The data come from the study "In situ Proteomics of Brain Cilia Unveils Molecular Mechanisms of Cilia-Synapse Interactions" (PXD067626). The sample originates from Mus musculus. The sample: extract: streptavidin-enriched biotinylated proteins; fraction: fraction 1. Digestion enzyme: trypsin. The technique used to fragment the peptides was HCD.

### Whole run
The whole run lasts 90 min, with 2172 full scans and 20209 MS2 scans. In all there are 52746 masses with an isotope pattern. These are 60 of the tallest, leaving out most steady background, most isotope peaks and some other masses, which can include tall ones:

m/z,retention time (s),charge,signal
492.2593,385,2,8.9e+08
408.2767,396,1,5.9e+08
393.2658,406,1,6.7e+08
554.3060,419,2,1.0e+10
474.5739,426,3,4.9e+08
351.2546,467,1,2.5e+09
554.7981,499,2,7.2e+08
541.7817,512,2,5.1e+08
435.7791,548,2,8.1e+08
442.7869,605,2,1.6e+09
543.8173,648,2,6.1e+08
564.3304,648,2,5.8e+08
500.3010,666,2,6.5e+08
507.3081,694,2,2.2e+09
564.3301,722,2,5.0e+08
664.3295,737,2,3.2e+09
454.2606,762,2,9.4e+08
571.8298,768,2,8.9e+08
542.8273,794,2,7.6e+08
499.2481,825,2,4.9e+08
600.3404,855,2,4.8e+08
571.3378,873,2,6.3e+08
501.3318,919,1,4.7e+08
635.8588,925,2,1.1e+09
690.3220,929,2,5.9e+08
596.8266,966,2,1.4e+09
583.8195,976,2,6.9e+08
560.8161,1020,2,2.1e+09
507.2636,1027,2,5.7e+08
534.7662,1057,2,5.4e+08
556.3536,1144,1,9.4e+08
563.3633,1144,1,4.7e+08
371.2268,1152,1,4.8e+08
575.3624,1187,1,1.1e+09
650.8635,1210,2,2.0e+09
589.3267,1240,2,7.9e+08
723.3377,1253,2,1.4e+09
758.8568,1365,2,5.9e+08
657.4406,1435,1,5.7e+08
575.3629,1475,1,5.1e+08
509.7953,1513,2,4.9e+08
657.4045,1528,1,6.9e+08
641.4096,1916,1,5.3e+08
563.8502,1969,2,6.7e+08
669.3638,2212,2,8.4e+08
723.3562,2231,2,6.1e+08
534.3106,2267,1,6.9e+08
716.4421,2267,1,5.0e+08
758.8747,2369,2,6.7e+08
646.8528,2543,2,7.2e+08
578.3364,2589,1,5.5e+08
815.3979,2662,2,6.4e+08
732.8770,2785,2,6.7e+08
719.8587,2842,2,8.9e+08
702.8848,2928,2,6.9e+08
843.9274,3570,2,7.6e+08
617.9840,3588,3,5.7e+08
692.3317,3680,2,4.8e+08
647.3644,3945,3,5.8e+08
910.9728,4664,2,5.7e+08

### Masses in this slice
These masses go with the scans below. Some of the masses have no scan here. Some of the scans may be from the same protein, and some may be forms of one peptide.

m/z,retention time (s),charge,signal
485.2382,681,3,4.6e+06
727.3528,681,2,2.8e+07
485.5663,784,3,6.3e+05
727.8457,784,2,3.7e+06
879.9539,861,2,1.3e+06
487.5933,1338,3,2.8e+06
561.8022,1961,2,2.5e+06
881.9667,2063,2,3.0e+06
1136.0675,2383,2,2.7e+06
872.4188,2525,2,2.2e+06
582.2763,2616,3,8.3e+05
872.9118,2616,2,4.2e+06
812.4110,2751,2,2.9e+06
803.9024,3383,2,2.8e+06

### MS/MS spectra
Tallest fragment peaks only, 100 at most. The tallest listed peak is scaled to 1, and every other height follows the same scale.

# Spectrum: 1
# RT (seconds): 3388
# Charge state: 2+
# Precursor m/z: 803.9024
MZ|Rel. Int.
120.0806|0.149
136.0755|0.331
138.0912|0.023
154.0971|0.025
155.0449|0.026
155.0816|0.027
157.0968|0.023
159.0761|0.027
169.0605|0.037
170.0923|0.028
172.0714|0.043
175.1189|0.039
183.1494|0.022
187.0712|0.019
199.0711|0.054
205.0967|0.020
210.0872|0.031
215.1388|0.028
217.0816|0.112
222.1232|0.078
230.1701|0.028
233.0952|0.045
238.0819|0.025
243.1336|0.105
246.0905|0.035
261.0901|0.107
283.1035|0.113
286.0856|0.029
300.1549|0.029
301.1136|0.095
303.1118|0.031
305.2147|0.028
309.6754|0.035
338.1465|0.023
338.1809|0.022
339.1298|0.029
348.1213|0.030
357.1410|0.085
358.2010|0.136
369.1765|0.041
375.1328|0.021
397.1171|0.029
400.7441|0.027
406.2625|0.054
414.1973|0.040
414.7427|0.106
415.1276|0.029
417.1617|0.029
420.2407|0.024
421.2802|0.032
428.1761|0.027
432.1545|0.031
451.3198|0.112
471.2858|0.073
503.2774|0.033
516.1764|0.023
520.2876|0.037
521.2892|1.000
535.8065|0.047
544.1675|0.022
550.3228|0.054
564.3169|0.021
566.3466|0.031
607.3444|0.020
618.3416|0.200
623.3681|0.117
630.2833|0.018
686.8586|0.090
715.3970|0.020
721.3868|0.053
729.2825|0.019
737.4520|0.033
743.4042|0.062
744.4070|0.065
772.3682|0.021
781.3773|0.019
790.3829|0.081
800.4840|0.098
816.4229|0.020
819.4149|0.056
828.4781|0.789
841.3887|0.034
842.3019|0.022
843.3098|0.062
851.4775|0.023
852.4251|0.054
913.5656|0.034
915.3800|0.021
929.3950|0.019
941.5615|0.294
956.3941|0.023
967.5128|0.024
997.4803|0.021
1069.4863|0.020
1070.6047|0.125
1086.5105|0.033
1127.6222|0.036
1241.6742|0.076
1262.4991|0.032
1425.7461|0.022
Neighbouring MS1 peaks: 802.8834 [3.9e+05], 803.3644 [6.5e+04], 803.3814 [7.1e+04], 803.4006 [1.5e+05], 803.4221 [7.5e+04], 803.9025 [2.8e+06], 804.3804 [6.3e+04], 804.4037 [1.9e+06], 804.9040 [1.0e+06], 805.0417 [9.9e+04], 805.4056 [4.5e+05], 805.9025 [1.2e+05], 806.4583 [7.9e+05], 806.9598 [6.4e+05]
Annotated peaks:
1086.5105,y10+
406.2625,b1+
521.2892,b2+
618.3416,b3+
715.3970,b4+
828.4781,b5+
941.5615,b6+
1070.6047,b7+
1127.6222,b8+
1241.6742,b9+
217.0816,y2-H2O+
348.1213,y3-H2O+
1069.4863,y10-NH3+
503.2774,b2-H2O+
800.4840,a5+
913.5656,a6+
159.0761,internal-EG-CO
169.0605,internal-EG-H2O
172.0714,internal-GN
187.0712,internal-EG
215.1388,internal-IE-CO
233.0952,internal-ME-CO
243.1336,internal-IE
246.0905,internal-NM
261.0901,internal-ME
283.1035,internal-EGN-H2O
300.1549,internal-IEG
301.1136,internal-EGN
303.1118,internal-GNM
375.1328,internal-NME
414.1973,internal-IEGN
421.2802,internal-PPII
432.1545,internal-EGNM
550.3228,internal-PPIIE
607.3444,internal-PPIIEG
305.2147,tag ion
Hits: {"(tmtpro)-TDPPIIEGNMES": 0.99}
Source protein: Contactin-1 (Cntn1, P12960)

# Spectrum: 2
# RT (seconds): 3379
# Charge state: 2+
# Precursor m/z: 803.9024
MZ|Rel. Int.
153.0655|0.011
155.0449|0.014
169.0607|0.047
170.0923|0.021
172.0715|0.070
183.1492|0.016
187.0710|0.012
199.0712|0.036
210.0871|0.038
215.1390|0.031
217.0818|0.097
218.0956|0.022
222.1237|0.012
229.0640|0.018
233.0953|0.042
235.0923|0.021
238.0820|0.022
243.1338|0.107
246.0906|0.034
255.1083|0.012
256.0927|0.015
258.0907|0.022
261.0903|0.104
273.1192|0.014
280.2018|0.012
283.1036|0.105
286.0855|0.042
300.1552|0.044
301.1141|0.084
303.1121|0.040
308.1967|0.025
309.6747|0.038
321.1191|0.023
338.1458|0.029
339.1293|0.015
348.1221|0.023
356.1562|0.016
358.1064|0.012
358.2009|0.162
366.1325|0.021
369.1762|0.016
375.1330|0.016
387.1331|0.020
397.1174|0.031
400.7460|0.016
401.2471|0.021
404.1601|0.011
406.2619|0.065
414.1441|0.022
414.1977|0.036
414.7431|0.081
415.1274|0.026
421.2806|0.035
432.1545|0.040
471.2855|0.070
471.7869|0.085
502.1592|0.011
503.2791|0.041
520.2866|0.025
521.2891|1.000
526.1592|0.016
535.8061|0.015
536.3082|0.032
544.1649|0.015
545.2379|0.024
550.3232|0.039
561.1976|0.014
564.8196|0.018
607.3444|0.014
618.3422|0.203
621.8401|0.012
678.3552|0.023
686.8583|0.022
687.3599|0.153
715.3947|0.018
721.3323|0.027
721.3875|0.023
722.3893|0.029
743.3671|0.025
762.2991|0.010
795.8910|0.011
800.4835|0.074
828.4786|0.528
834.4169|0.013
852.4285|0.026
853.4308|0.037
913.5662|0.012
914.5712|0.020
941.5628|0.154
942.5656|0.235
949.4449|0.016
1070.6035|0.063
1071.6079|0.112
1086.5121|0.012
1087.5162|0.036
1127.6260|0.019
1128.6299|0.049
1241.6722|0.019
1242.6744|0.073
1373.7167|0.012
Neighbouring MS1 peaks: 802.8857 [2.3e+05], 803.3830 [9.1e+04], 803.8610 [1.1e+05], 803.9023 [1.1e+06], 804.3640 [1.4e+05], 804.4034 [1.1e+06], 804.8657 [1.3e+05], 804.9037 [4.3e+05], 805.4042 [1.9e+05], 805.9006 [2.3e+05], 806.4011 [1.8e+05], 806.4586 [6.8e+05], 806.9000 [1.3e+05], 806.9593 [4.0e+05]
The same precursor as scan 1 and at about the same time. Recurring here: that scan's b3+, b4+, b5+, b6+, b7+, b8+, b9+ and y10+.
Annotated peaks:
235.0923,y2+
366.1325,y3+
1086.5121,y10+
406.2619,b1+
521.2891,b2+
618.3422,b3+
715.3947,b4+
828.4786,b5+
941.5628,b6+
1070.6035,b7+
1127.6260,b8+
1241.6722,b9+
217.0818,y2-H2O+
348.1221,y3-H2O+
762.2991,y7-NH3+
503.2791,b2-H2O+
800.4835,a5+
913.5662,a6+
169.0607,internal-EG-H2O
172.0715,internal-GN
187.0710,internal-EG
215.1390,internal-IE-CO
218.0956,internal-NM-CO
233.0953,internal-ME-CO
243.1338,internal-IE
246.0906,internal-NM
261.0903,internal-ME
283.1036,internal-EGN-H2O
300.1552,internal-IEG
301.1141,internal-EGN
303.1121,internal-GNM
308.1967,internal-PPI
375.1330,internal-NME
414.1977,internal-IEGN
421.2806,internal-PPII
432.1545,internal-EGNM
550.3232,internal-PPIIE
607.3444,internal-PPIIEG
Hits: {"(tmtpro)-TDPPIIEGNMES": 0.99}
Source protein: Contactin-1 (Cntn1, P12960)

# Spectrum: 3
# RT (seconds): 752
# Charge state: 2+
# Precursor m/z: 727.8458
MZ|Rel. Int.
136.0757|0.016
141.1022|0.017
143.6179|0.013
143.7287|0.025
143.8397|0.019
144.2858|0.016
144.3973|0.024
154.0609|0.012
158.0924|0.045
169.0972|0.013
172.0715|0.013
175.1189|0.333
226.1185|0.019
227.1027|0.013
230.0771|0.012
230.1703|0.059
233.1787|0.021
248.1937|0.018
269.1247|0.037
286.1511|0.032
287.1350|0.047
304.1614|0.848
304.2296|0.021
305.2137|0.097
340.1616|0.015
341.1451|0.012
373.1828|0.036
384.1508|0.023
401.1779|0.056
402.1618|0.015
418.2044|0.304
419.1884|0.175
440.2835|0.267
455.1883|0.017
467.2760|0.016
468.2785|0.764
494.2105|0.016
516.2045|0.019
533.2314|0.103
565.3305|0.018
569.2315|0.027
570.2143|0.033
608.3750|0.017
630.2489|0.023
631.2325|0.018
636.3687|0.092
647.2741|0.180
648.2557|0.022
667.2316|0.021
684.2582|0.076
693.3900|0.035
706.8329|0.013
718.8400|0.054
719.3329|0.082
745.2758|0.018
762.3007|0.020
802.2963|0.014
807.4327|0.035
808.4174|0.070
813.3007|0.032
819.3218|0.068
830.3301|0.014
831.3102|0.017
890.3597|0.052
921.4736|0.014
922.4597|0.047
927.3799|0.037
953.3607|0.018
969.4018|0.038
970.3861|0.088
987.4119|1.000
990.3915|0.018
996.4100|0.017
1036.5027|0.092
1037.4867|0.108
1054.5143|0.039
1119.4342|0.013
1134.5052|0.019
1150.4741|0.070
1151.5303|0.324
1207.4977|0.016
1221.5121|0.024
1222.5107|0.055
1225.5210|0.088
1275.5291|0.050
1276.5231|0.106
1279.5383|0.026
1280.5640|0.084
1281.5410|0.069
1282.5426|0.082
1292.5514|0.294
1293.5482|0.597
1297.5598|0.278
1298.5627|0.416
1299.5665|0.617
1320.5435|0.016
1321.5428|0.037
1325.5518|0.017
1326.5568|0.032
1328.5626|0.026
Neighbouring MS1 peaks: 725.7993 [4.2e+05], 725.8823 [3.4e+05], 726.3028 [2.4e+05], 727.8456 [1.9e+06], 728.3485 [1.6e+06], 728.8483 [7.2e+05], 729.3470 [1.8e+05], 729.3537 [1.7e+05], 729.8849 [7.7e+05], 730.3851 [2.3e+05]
Annotated peaks:
175.1189,y1+
304.1614,y2+
419.1884,y3+
648.2557,y5+
762.3007,y6+
819.3218,y7+
890.3597,y8+
987.4119,y9+
494.2105,y9++
468.2785,b1+
565.3305,b2+
636.3687,b3+
693.3900,b4+
807.4327,b5+
921.4736,b6+
1036.5027,b7+
1151.5303,b8+
1280.5640,b9+
158.0924,y1-NH3+
286.1511,y2-H2O+
287.1350,y2-NH3+
401.1779,y3-H2O+
402.1618,y3-NH3+
516.2045,y4-H2O+
630.2489,y5-H2O+
631.2325,y5-NH3+
745.2758,y6-NH3+
802.2963,y7-NH3+
969.4018,y9-H2O+
970.3861,y9-NH3+
1134.5052,b8-NH3+
440.2835,a1+
608.3750,a3+
718.8400,p-H2O++
719.3329,p-NH3++
141.1022,internal-PA-CO
169.0972,internal-PA
172.0715,internal-GN
226.1185,internal-PAG
230.0771,internal-ND
340.1616,internal-PAGN
569.2315,internal-PAGNND
136.0757,imm Y
305.2137,tag ion
Hits: {"(tmtpro)-YPAGNNDN(deam)ER": 0.85, "(tmtpro)-YPAGN(deam)NDNER": 0.10, "(tmtpro)-YPAGNN(deam)DNER": 0.05}
The site of the modification is ambiguous.
Source protein: Neurexin-1 (Nrxn1, Q9CS84)

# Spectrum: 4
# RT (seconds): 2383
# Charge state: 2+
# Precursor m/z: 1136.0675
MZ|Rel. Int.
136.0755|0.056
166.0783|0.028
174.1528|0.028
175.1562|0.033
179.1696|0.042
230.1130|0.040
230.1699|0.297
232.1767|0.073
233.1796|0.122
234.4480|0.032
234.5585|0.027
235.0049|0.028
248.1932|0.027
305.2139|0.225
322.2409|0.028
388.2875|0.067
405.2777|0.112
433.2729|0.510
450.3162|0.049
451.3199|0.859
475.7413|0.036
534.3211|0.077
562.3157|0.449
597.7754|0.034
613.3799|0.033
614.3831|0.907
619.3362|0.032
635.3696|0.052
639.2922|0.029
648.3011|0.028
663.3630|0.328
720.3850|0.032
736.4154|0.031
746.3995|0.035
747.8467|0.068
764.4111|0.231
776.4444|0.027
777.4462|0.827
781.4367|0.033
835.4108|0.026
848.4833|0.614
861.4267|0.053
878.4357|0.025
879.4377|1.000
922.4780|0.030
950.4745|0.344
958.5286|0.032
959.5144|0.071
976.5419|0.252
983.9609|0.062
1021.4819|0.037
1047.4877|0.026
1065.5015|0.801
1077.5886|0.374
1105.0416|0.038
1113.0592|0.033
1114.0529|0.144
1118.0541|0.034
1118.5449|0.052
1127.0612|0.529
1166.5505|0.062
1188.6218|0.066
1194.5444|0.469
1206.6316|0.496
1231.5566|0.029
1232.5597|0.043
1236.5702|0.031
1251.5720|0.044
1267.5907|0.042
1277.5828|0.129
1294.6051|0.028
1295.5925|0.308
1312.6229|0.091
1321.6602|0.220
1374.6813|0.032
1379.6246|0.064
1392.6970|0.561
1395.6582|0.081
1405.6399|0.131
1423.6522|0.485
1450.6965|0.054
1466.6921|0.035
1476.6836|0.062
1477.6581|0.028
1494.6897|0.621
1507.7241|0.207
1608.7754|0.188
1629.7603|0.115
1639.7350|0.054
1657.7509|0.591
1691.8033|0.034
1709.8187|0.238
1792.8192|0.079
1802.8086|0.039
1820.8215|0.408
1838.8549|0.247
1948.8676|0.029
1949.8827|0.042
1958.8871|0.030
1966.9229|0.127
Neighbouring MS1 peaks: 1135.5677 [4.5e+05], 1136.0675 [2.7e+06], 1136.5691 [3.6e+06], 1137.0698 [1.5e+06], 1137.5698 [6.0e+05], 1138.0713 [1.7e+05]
Annotated peaks:
451.3199,y1+
614.3831,y2+
777.4462,y3+
848.4833,y4+
976.5419,y5+
1077.5886,y6+
1206.6316,y7+
1321.6602,y8+
1392.6970,y9+
1507.7241,y10+
1608.7754,y11+
1709.8187,y12+
1838.8549,y13+
433.2729,b1+
562.3157,b2+
663.3630,b3+
764.4111,b4+
879.4377,b5+
950.4745,b6+
1065.5015,b7+
1194.5444,b8+
1295.5925,b9+
1423.6522,b10+
1494.6897,b11+
1657.7509,b12+
1820.8215,b13+
959.5144,y5-NH3+
1188.6218,y7-H2O+
1374.6813,y9-H2O+
1691.8033,y12-H2O+
746.3995,b4-H2O+
861.4267,b5-H2O+
1047.4877,b7-H2O+
1277.5828,b9-H2O+
1405.6399,b10-H2O+
1476.6836,b11-H2O+
1477.6581,b11-NH3+
1639.7350,b12-H2O+
1802.8086,b13-H2O+
405.2777,a1+
534.3211,a2+
635.3696,a3+
736.4154,a4+
922.4780,a6+
1166.5505,a8+
1267.5907,a9+
1395.6582,a10+
1466.6921,a11+
1629.7603,a12+
1792.8192,a13+
1127.0612,p-H2O++
230.1130,internal-TQ
136.0755,imm Y
305.2139,tag ion
Hits: {"(tmtpro)-QETTDADETQAYYK(tmtpro)": 0.99}
Source protein: Ermin (Ermn, Q5EBJ4)

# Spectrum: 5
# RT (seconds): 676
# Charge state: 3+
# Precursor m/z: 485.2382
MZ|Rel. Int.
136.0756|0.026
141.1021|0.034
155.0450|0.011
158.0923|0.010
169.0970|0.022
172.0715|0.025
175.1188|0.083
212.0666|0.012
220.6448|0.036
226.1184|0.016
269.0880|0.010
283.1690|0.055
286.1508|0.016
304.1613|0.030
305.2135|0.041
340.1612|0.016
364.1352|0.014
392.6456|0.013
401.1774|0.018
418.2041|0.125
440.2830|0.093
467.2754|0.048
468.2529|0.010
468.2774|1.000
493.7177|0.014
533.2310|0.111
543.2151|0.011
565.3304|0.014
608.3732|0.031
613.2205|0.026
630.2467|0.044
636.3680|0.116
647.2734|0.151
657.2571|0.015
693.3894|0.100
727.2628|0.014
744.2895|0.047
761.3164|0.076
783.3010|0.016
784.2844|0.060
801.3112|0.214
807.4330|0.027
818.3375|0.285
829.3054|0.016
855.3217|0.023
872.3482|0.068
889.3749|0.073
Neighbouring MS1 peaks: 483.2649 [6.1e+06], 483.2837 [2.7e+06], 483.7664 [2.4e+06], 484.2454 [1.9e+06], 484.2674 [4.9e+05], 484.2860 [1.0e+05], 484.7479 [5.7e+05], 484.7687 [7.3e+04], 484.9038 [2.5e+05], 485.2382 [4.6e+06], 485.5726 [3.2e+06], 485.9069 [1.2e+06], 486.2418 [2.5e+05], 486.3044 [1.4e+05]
Relative to scan 3, the neutral mass is about 0.98 Da lighter. The peaks in common include scan 3's b1+, b2+, b3+, b4+, b5+, y1+ and y2+. Moved by the same mass: scan 3's y3+ to 418.2041, y5+ to 647.2734, y6+ to 761.3164, y7+ to 818.3375, y8+ to 889.3749.
Annotated peaks:
175.1188,y1+
304.1613,y2+
418.2041,y3+
533.2310,y4+
647.2734,y5+
761.3164,y6+
818.3375,y7+
889.3749,y8+
493.7177,y9++
468.2774,b1+
565.3304,b2+
636.3680,b3+
693.3894,b4+
807.4330,b5+
158.0923,y1-NH3+
286.1508,y2-H2O+
401.1774,y3-NH3+
630.2467,y5-NH3+
744.2895,y6-NH3+
801.3112,y7-NH3+
872.3482,y8-NH3+
440.2830,a1+
608.3732,a3+
141.1021,internal-PA-CO
169.0970,internal-PA
172.0715,internal-GN
226.1184,internal-PAG
340.1612,internal-PAGN
136.0756,imm Y
305.2135,tag ion
Hits: {"(tmtpro)-YPAGNNDNER": 0.99}
Source protein: Neurexin-1 (Nrxn1, Q9CS84)

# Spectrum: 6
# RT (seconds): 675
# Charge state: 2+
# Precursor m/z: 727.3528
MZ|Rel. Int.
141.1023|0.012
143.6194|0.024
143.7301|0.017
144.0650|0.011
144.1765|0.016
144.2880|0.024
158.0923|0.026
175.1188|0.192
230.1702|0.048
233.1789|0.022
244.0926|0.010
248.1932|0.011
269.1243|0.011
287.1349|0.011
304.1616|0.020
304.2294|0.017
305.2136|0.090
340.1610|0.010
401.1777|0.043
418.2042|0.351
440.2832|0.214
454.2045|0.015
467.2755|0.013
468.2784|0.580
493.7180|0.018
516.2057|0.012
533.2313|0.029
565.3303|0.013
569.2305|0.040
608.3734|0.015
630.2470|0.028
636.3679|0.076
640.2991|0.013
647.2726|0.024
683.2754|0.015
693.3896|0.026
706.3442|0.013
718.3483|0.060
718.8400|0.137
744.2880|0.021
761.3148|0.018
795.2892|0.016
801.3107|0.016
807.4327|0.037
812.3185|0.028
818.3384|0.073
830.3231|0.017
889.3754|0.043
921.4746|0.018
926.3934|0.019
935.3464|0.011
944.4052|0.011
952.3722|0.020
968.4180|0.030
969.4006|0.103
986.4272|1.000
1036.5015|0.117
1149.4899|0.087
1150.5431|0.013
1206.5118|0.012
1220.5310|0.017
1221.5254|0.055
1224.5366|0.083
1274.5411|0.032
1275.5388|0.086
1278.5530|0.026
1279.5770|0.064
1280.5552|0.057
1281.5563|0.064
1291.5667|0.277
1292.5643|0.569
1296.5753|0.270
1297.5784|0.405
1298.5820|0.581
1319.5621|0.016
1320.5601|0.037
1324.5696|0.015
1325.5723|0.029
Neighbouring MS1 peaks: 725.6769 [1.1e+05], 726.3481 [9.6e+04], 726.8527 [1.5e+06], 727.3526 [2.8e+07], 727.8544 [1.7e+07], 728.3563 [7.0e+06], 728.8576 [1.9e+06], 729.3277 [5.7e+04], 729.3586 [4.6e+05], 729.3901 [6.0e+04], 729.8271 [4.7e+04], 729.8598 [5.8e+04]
Same neutral mass as scan 5, at another charge and at about the same time. Recurring here: that scan's y2+, y3+, y4+, y5+, y6+, y7+, y8+ and y9++.
Annotated peaks:
175.1188,y1+
304.1616,y2+
418.2042,y3+
533.2313,y4+
647.2726,y5+
761.3148,y6+
818.3384,y7+
889.3754,y8+
986.4272,y9+
493.7180,y9++
468.2784,b1+
565.3303,b2+
636.3679,b3+
693.3896,b4+
807.4327,b5+
921.4746,b6+
1036.5015,b7+
1150.5431,b8+
1279.5770,b9+
158.0923,y1-NH3+
287.1349,y2-NH3+
401.1777,y3-NH3+
516.2057,y4-NH3+
630.2470,y5-NH3+
744.2880,y6-NH3+
801.3107,y7-NH3+
968.4180,y9-H2O+
969.4006,y9-NH3+
440.2832,a1+
608.3734,a3+
718.3483,p-H2O++
718.8400,p-NH3++
244.0926,internal-NE
340.1610,internal-PAGN
454.2045,internal-PAGNN
569.2305,internal-PAGNND
305.2136,tag ion
Hits: {"(tmtpro)-YPAGNNDNER": 0.99}
Source protein: Neurexin-1 (Nrxn1, Q9CS84)

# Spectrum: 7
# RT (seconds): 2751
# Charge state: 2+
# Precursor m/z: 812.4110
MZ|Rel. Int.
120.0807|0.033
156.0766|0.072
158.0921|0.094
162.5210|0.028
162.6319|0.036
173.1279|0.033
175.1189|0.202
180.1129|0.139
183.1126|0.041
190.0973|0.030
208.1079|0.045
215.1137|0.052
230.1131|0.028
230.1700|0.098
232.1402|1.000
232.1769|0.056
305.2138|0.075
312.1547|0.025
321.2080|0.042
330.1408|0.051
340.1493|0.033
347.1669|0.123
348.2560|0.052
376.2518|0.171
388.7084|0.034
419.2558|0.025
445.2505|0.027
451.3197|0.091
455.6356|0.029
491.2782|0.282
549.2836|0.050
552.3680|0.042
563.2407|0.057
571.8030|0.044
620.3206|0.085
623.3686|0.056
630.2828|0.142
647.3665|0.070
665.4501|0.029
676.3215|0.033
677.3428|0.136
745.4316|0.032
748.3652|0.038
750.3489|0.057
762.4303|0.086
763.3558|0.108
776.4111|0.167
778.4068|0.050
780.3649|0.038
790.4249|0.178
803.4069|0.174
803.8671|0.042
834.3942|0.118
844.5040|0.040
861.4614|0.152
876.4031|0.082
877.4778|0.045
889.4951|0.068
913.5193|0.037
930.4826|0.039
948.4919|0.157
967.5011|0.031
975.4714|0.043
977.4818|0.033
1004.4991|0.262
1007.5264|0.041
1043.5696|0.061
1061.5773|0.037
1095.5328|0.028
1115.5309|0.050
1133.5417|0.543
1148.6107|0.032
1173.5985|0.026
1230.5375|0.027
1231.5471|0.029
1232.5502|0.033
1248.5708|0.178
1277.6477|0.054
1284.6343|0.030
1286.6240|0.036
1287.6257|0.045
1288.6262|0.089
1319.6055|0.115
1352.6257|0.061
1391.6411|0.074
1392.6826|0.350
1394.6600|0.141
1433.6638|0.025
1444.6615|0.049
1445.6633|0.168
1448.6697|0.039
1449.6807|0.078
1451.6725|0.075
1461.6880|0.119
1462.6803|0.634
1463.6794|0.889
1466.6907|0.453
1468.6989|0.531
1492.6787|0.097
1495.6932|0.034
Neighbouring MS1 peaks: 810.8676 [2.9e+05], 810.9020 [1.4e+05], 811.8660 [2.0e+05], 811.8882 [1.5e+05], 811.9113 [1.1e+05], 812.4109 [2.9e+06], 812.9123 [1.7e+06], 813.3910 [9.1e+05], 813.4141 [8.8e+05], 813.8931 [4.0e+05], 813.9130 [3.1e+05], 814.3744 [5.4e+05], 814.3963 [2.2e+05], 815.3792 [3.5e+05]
Annotated peaks:
175.1189,y1+
232.1402,y2+
347.1669,y3+
563.2407,y5+
676.3215,y6+
763.3558,y7+
834.3942,y8+
1004.4991,y10+
1133.5417,y11+
1248.5708,y12+
376.2518,b1+
491.2782,b2+
620.3206,b3+
677.3428,b4+
790.4249,b5+
861.4614,b6+
948.4919,b7+
1061.5773,b8+
1148.6107,b9+
1277.6477,b10+
1392.6826,b11+
158.0921,y1-NH3+
215.1137,y2-NH3+
330.1408,y3-NH3+
1115.5309,y11-H2O+
1231.5471,y12-NH3+
930.4826,b7-H2O+
1043.5696,b8-H2O+
348.2560,a1+
762.4303,a5+
803.4069,p-H2O++
305.2138,tag ion
1232.5502,y12-NH3+ isotope
Hits: {"(tmtpro)-ADEGLASLSEDGR": 0.99}
Source protein: Gamma-secretase subunit APH-1A (Aph1a, Q8BVF7)

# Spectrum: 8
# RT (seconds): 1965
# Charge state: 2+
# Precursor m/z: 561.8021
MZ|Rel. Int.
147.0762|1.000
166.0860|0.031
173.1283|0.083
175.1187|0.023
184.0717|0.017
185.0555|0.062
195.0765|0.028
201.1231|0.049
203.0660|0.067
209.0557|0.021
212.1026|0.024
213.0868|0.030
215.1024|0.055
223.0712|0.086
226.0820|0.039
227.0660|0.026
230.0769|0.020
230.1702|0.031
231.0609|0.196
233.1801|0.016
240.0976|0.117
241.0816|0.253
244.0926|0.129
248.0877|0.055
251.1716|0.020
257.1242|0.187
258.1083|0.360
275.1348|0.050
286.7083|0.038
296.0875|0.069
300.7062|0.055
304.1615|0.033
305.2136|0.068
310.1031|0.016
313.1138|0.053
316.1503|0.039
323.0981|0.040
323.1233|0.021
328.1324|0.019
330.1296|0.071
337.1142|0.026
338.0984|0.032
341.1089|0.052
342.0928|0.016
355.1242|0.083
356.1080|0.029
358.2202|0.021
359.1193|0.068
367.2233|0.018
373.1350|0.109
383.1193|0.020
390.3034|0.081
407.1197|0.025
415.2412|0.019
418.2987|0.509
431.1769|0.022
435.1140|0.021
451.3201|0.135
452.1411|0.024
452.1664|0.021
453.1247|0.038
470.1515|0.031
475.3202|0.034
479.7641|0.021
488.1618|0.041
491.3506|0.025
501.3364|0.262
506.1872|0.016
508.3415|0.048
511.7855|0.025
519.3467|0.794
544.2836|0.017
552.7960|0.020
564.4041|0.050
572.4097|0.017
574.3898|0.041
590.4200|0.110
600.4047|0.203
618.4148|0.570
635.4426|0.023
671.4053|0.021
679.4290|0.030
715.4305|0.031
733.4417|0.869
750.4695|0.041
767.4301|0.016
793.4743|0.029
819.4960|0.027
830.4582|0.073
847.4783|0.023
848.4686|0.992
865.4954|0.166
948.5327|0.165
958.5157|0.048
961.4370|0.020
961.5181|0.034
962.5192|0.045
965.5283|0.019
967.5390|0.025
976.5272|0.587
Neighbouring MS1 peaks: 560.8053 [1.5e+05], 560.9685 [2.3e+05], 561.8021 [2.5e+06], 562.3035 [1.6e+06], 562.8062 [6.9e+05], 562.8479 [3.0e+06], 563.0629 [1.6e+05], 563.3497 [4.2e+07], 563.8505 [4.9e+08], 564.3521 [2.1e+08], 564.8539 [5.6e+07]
Annotated peaks:
147.0762,y1+
275.1348,y2+
418.2987,b1+
519.3467,b2+
618.4148,b3+
733.4417,b4+
848.4686,b5+
976.5272,b6+
257.1242,y2-H2O+
258.1083,y2-NH3+
373.1350,y3-NH3+
488.1618,y4-NH3+
501.3364,b2-H2O+
600.4047,b3-H2O+
715.4305,b4-H2O+
830.4582,b5-H2O+
958.5157,b6-H2O+
390.3034,a1+
491.3506,a2+
590.4200,a3+
948.5327,a6+
552.7960,p-H2O++
173.1283,internal-TV-CO
201.1231,internal-TV
203.0660,internal-DD-CO
215.1024,internal-VD
231.0609,internal-DD
244.0926,internal-DQ
316.1503,internal-TVD
330.1296,internal-VDD
359.1193,internal-DDQ
431.1769,internal-TVDD
305.2136,tag ion
Hits: {"(tmtpro)-LTVDDQQ": 0.99}
Source protein: Neurexin-1 (Nrxn1, Q9CS84)

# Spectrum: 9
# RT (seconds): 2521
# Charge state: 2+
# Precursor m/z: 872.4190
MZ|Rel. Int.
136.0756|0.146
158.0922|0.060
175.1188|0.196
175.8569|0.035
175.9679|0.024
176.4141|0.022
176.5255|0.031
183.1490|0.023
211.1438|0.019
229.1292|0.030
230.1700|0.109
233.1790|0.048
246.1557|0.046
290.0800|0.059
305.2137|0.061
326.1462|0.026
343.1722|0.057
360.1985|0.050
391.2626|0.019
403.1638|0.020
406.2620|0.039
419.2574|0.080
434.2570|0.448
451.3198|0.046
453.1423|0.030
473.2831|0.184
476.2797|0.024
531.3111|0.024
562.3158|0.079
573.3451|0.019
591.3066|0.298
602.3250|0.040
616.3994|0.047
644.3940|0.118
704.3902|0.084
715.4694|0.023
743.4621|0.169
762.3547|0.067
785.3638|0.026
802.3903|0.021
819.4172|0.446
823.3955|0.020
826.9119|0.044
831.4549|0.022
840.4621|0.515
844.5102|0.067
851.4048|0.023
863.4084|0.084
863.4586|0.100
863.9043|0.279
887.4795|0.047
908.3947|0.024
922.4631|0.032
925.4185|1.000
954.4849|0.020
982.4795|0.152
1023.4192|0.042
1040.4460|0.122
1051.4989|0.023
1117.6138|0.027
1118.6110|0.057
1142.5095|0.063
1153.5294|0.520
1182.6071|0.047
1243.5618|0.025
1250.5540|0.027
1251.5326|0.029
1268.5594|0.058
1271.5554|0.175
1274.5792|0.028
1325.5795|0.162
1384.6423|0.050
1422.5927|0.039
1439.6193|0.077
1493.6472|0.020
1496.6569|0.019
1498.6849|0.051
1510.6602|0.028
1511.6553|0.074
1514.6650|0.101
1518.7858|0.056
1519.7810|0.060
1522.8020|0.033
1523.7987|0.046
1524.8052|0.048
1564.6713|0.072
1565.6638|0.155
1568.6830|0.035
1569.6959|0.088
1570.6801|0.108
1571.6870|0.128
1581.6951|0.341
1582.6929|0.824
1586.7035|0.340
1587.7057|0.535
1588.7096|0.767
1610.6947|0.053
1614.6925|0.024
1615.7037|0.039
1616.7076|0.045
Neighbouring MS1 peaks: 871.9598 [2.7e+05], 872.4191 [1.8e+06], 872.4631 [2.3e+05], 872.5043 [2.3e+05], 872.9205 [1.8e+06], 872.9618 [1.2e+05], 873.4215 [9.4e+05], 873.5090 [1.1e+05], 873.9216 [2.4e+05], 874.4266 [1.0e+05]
Annotated peaks:
175.1188,y1+
246.1557,y2+
360.1985,y3+
473.2831,y4+
602.3250,y5+
762.3547,y6+
925.4185,y7+
1040.4460,y8+
1153.5294,y9+
1268.5594,y10+
1325.5795,y11+
419.2574,b1+
476.2797,b2+
591.3066,b3+
704.3902,b4+
819.4172,b5+
982.4795,b6+
1142.5095,b7+
1271.5554,b8+
1384.6423,b9+
1498.6849,b10+
158.0922,y1-NH3+
229.1292,y2-NH3+
343.1722,y3-NH3+
908.3947,y7-NH3+
1023.4192,y8-NH3+
1250.5540,y10-H2O+
1251.5326,y10-NH3+
802.3903,b5-NH3+
391.2626,a1+
954.4849,a6+
1243.5618,a8+
863.4084,p-H2O++
863.9043,p-NH3++
290.0800,internal-C(cam)E
403.1638,internal-C(cam)EL
453.1423,internal-YC(cam)E
136.0756,imm Y
305.2137,tag ion
Hits: {"(tmtpro)-NGDIDYC(cam)ELNAR": 0.99}
Source protein: Neurexin-1 (Nrxn1, Q9CS84)

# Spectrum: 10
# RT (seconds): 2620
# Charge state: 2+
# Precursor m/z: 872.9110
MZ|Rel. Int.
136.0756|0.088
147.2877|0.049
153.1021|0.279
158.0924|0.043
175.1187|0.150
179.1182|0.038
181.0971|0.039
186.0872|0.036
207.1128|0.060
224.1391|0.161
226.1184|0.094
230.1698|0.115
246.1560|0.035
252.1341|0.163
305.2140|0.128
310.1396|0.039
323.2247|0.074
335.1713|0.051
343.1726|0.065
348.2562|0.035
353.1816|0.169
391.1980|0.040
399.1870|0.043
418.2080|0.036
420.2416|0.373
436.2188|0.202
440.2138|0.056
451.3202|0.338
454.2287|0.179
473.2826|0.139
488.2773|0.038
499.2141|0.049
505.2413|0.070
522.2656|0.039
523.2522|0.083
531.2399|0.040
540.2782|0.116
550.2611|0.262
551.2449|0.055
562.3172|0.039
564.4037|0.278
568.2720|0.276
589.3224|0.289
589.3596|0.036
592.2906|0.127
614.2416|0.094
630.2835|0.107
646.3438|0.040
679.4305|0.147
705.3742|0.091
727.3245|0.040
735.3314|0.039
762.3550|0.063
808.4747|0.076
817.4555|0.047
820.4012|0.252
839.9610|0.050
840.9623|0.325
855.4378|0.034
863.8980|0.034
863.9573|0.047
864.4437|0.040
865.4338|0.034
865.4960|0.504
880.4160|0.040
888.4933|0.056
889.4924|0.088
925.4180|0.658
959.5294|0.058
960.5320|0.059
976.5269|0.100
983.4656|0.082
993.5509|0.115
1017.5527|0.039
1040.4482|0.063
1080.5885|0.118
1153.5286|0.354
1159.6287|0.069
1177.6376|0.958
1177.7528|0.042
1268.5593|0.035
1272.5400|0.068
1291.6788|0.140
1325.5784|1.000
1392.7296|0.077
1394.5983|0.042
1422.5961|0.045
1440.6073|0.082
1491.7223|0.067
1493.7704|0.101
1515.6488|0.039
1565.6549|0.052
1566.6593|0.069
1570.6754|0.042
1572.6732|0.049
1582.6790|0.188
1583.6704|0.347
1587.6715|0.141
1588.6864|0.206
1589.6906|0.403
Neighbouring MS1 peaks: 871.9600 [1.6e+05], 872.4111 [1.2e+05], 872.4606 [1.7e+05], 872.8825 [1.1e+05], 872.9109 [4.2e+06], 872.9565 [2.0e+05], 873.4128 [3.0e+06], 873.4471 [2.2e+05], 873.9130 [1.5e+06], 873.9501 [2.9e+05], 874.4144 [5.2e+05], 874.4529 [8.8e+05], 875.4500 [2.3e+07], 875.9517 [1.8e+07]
Relative to scan 9, this peptide measures about 0.98 Da heavier. The peaks in common include that scan's y2+, y4+, y6+, y7+, y8+, y9+, y10+ and y11+. Moved by the same mass: scan 9's b1+ to 420.2416, b3+ to 592.2906, b4+ to 705.3742, b5+ to 820.4012, b6+ to 983.4656.
Annotated peaks:
175.1187,y1+
246.1560,y2+
473.2826,y4+
762.3550,y6+
925.4180,y7+
1040.4482,y8+
1153.5286,y9+
1268.5593,y10+
1325.5784,y11+
420.2416,b1+
592.2906,b3+
705.3742,b4+
820.4012,b5+
983.4656,b6+
1272.5400,b8+
158.0924,y1-NH3+
343.1726,y3-NH3+
863.8980,p-H2O++
136.0756,imm Y
305.2140,tag ion
Hits: {"(tmtpro)-N(deam)GDIDYC(cam)ELNAR": 0.99}
Source protein: Neurexin-1 (Nrxn1, Q9CS84)

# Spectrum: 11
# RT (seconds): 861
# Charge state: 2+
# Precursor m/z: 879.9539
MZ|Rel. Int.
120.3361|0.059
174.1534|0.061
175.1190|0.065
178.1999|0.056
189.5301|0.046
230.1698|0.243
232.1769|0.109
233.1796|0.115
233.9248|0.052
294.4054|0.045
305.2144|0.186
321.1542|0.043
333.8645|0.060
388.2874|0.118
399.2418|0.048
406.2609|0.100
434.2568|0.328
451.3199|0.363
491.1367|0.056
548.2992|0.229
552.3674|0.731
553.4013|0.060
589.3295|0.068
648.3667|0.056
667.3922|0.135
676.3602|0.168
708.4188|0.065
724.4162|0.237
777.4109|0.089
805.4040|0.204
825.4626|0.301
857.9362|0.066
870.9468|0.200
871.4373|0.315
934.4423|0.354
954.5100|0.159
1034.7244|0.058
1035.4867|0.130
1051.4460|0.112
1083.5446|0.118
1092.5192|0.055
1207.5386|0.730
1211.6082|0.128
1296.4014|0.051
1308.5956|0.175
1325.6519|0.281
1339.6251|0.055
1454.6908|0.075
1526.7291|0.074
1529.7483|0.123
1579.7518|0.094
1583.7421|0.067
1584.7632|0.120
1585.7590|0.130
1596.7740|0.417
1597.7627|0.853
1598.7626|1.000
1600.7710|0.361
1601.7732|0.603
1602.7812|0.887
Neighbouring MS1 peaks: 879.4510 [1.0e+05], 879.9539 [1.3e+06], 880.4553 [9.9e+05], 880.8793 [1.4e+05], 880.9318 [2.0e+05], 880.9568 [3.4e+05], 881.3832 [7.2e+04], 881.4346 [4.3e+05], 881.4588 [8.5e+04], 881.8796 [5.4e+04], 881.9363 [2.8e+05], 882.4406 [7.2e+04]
Annotated peaks:
451.3199,y1+
552.3674,y2+
667.3922,y3+
724.4162,y4+
825.4626,y5+
954.5100,y6+
1083.5446,y7+
1211.6082,y8+
1325.6519,y9+
434.2568,b1+
548.2992,b2+
676.3602,b3+
805.4040,b4+
934.4423,b5+
1035.4867,b6+
1092.5192,b7+
1207.5386,b8+
1308.5956,b9+
406.2609,a1+
648.3667,a3+
777.4109,a4+
870.9468,p-H2O++
871.4373,p-NH3++
305.2144,tag ion
Hits: {"(tmtpro)-ENQEETGN(deam)TK(tmtpro)": 0.99}
Source protein: Ermin (Ermn, Q5EBJ4)

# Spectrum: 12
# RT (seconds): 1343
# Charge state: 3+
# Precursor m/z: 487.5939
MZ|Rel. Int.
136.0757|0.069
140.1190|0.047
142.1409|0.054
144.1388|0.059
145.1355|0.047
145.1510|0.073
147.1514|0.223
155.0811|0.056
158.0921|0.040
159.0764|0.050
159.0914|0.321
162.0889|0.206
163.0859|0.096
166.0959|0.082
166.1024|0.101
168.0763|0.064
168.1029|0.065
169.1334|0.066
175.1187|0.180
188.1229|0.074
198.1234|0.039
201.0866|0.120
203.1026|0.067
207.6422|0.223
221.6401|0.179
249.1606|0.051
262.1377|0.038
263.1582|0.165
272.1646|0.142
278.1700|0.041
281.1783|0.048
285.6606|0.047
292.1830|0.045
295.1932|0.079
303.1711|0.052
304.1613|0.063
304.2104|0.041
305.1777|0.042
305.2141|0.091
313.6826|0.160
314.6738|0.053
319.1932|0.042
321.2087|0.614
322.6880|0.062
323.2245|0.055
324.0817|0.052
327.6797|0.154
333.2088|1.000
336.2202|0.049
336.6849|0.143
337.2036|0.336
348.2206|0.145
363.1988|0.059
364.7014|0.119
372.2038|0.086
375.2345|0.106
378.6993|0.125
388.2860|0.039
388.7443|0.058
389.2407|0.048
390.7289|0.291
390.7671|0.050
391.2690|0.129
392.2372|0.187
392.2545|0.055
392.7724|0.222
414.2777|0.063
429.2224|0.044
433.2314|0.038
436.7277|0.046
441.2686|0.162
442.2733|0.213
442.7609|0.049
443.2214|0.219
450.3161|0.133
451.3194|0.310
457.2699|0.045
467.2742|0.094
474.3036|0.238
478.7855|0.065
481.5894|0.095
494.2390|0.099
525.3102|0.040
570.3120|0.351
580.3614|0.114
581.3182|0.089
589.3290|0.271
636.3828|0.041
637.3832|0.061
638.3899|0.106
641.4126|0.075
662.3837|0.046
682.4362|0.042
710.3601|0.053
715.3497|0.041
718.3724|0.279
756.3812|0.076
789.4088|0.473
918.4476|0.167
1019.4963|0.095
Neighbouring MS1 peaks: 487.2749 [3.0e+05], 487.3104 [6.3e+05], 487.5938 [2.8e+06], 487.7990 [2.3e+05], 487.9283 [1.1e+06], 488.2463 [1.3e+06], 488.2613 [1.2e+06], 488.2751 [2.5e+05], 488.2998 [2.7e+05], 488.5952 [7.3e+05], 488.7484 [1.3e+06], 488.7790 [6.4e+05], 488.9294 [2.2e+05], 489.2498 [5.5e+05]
Annotated peaks:
175.1187,y1+
375.2345,y3+
188.1229,y3++
474.3036,y4+
589.3290,y5+
718.3724,y6+
789.4088,y7+
918.4476,y8+
1019.4963,y9+
442.2733,b1+
221.6401,b1++
272.1646,b2++
336.6849,b3++
372.2038,b4++
436.7277,b5++
494.2390,b6++
158.0921,y1-NH3+
525.3102,b2-H2O+
263.1582,b2-H2O++
327.6797,b3-H2O++
363.1988,b4-H2O++
414.2777,a1+
481.5894,p-H2O+++
305.2141,tag ion
Hits: {"(tmtpro)-HTEAEDVSLR": 0.99}
Source protein: Neurexin-1 (Nrxn1, Q9CS84) (or a close relative)

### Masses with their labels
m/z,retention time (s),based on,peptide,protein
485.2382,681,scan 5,(tmtpro)-YPAGNNDNER,Nrxn1
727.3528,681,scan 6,(tmtpro)-YPAGNNDNER,Nrxn1
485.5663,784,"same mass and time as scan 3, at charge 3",(tmtpro)-YPAGNNDN(deam)ER (site uncertain),Nrxn1
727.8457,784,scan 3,(tmtpro)-YPAGNNDN(deam)ER (site uncertain),Nrxn1
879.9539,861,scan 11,(tmtpro)-ENQEETGN(deam)TK(tmtpro),Ermn
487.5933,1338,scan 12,(tmtpro)-HTEAEDVSLR,Nrxn1 (or a close relative)
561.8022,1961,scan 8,(tmtpro)-LTVDDQQ,Nrxn1
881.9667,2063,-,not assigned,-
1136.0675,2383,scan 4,(tmtpro)-QETTDADETQAYYK(tmtpro),Ermn
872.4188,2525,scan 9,(tmtpro)-NGDIDYC(cam)ELNAR,Nrxn1
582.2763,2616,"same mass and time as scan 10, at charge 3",(tmtpro)-N(deam)GDIDYC(cam)ELNAR,Nrxn1
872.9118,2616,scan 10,(tmtpro)-N(deam)GDIDYC(cam)ELNAR,Nrxn1
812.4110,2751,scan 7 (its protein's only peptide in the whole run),(tmtpro)-ADEGLASLSEDGR,Aph1a (rests on one peptide)
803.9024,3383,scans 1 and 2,(tmtpro)-TDPPIIEGNMES,Cntn1

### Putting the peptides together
- Scans 3, 5, 6, 8, 9, 10 and 12: 4 peptides of Neurexin-1 (Nrxn1, Q9CS84). These scans cover residues 743-752, 830-836, 892-903 and 1244-1253 of its 1514 residues. 1 of the peptides could also come from a close relative.
- Scans 4 and 11: 2 peptides of Ermin (Ermn, Q5EBJ4). These scans cover residues 31-44 and 56-65 of its 281 residues.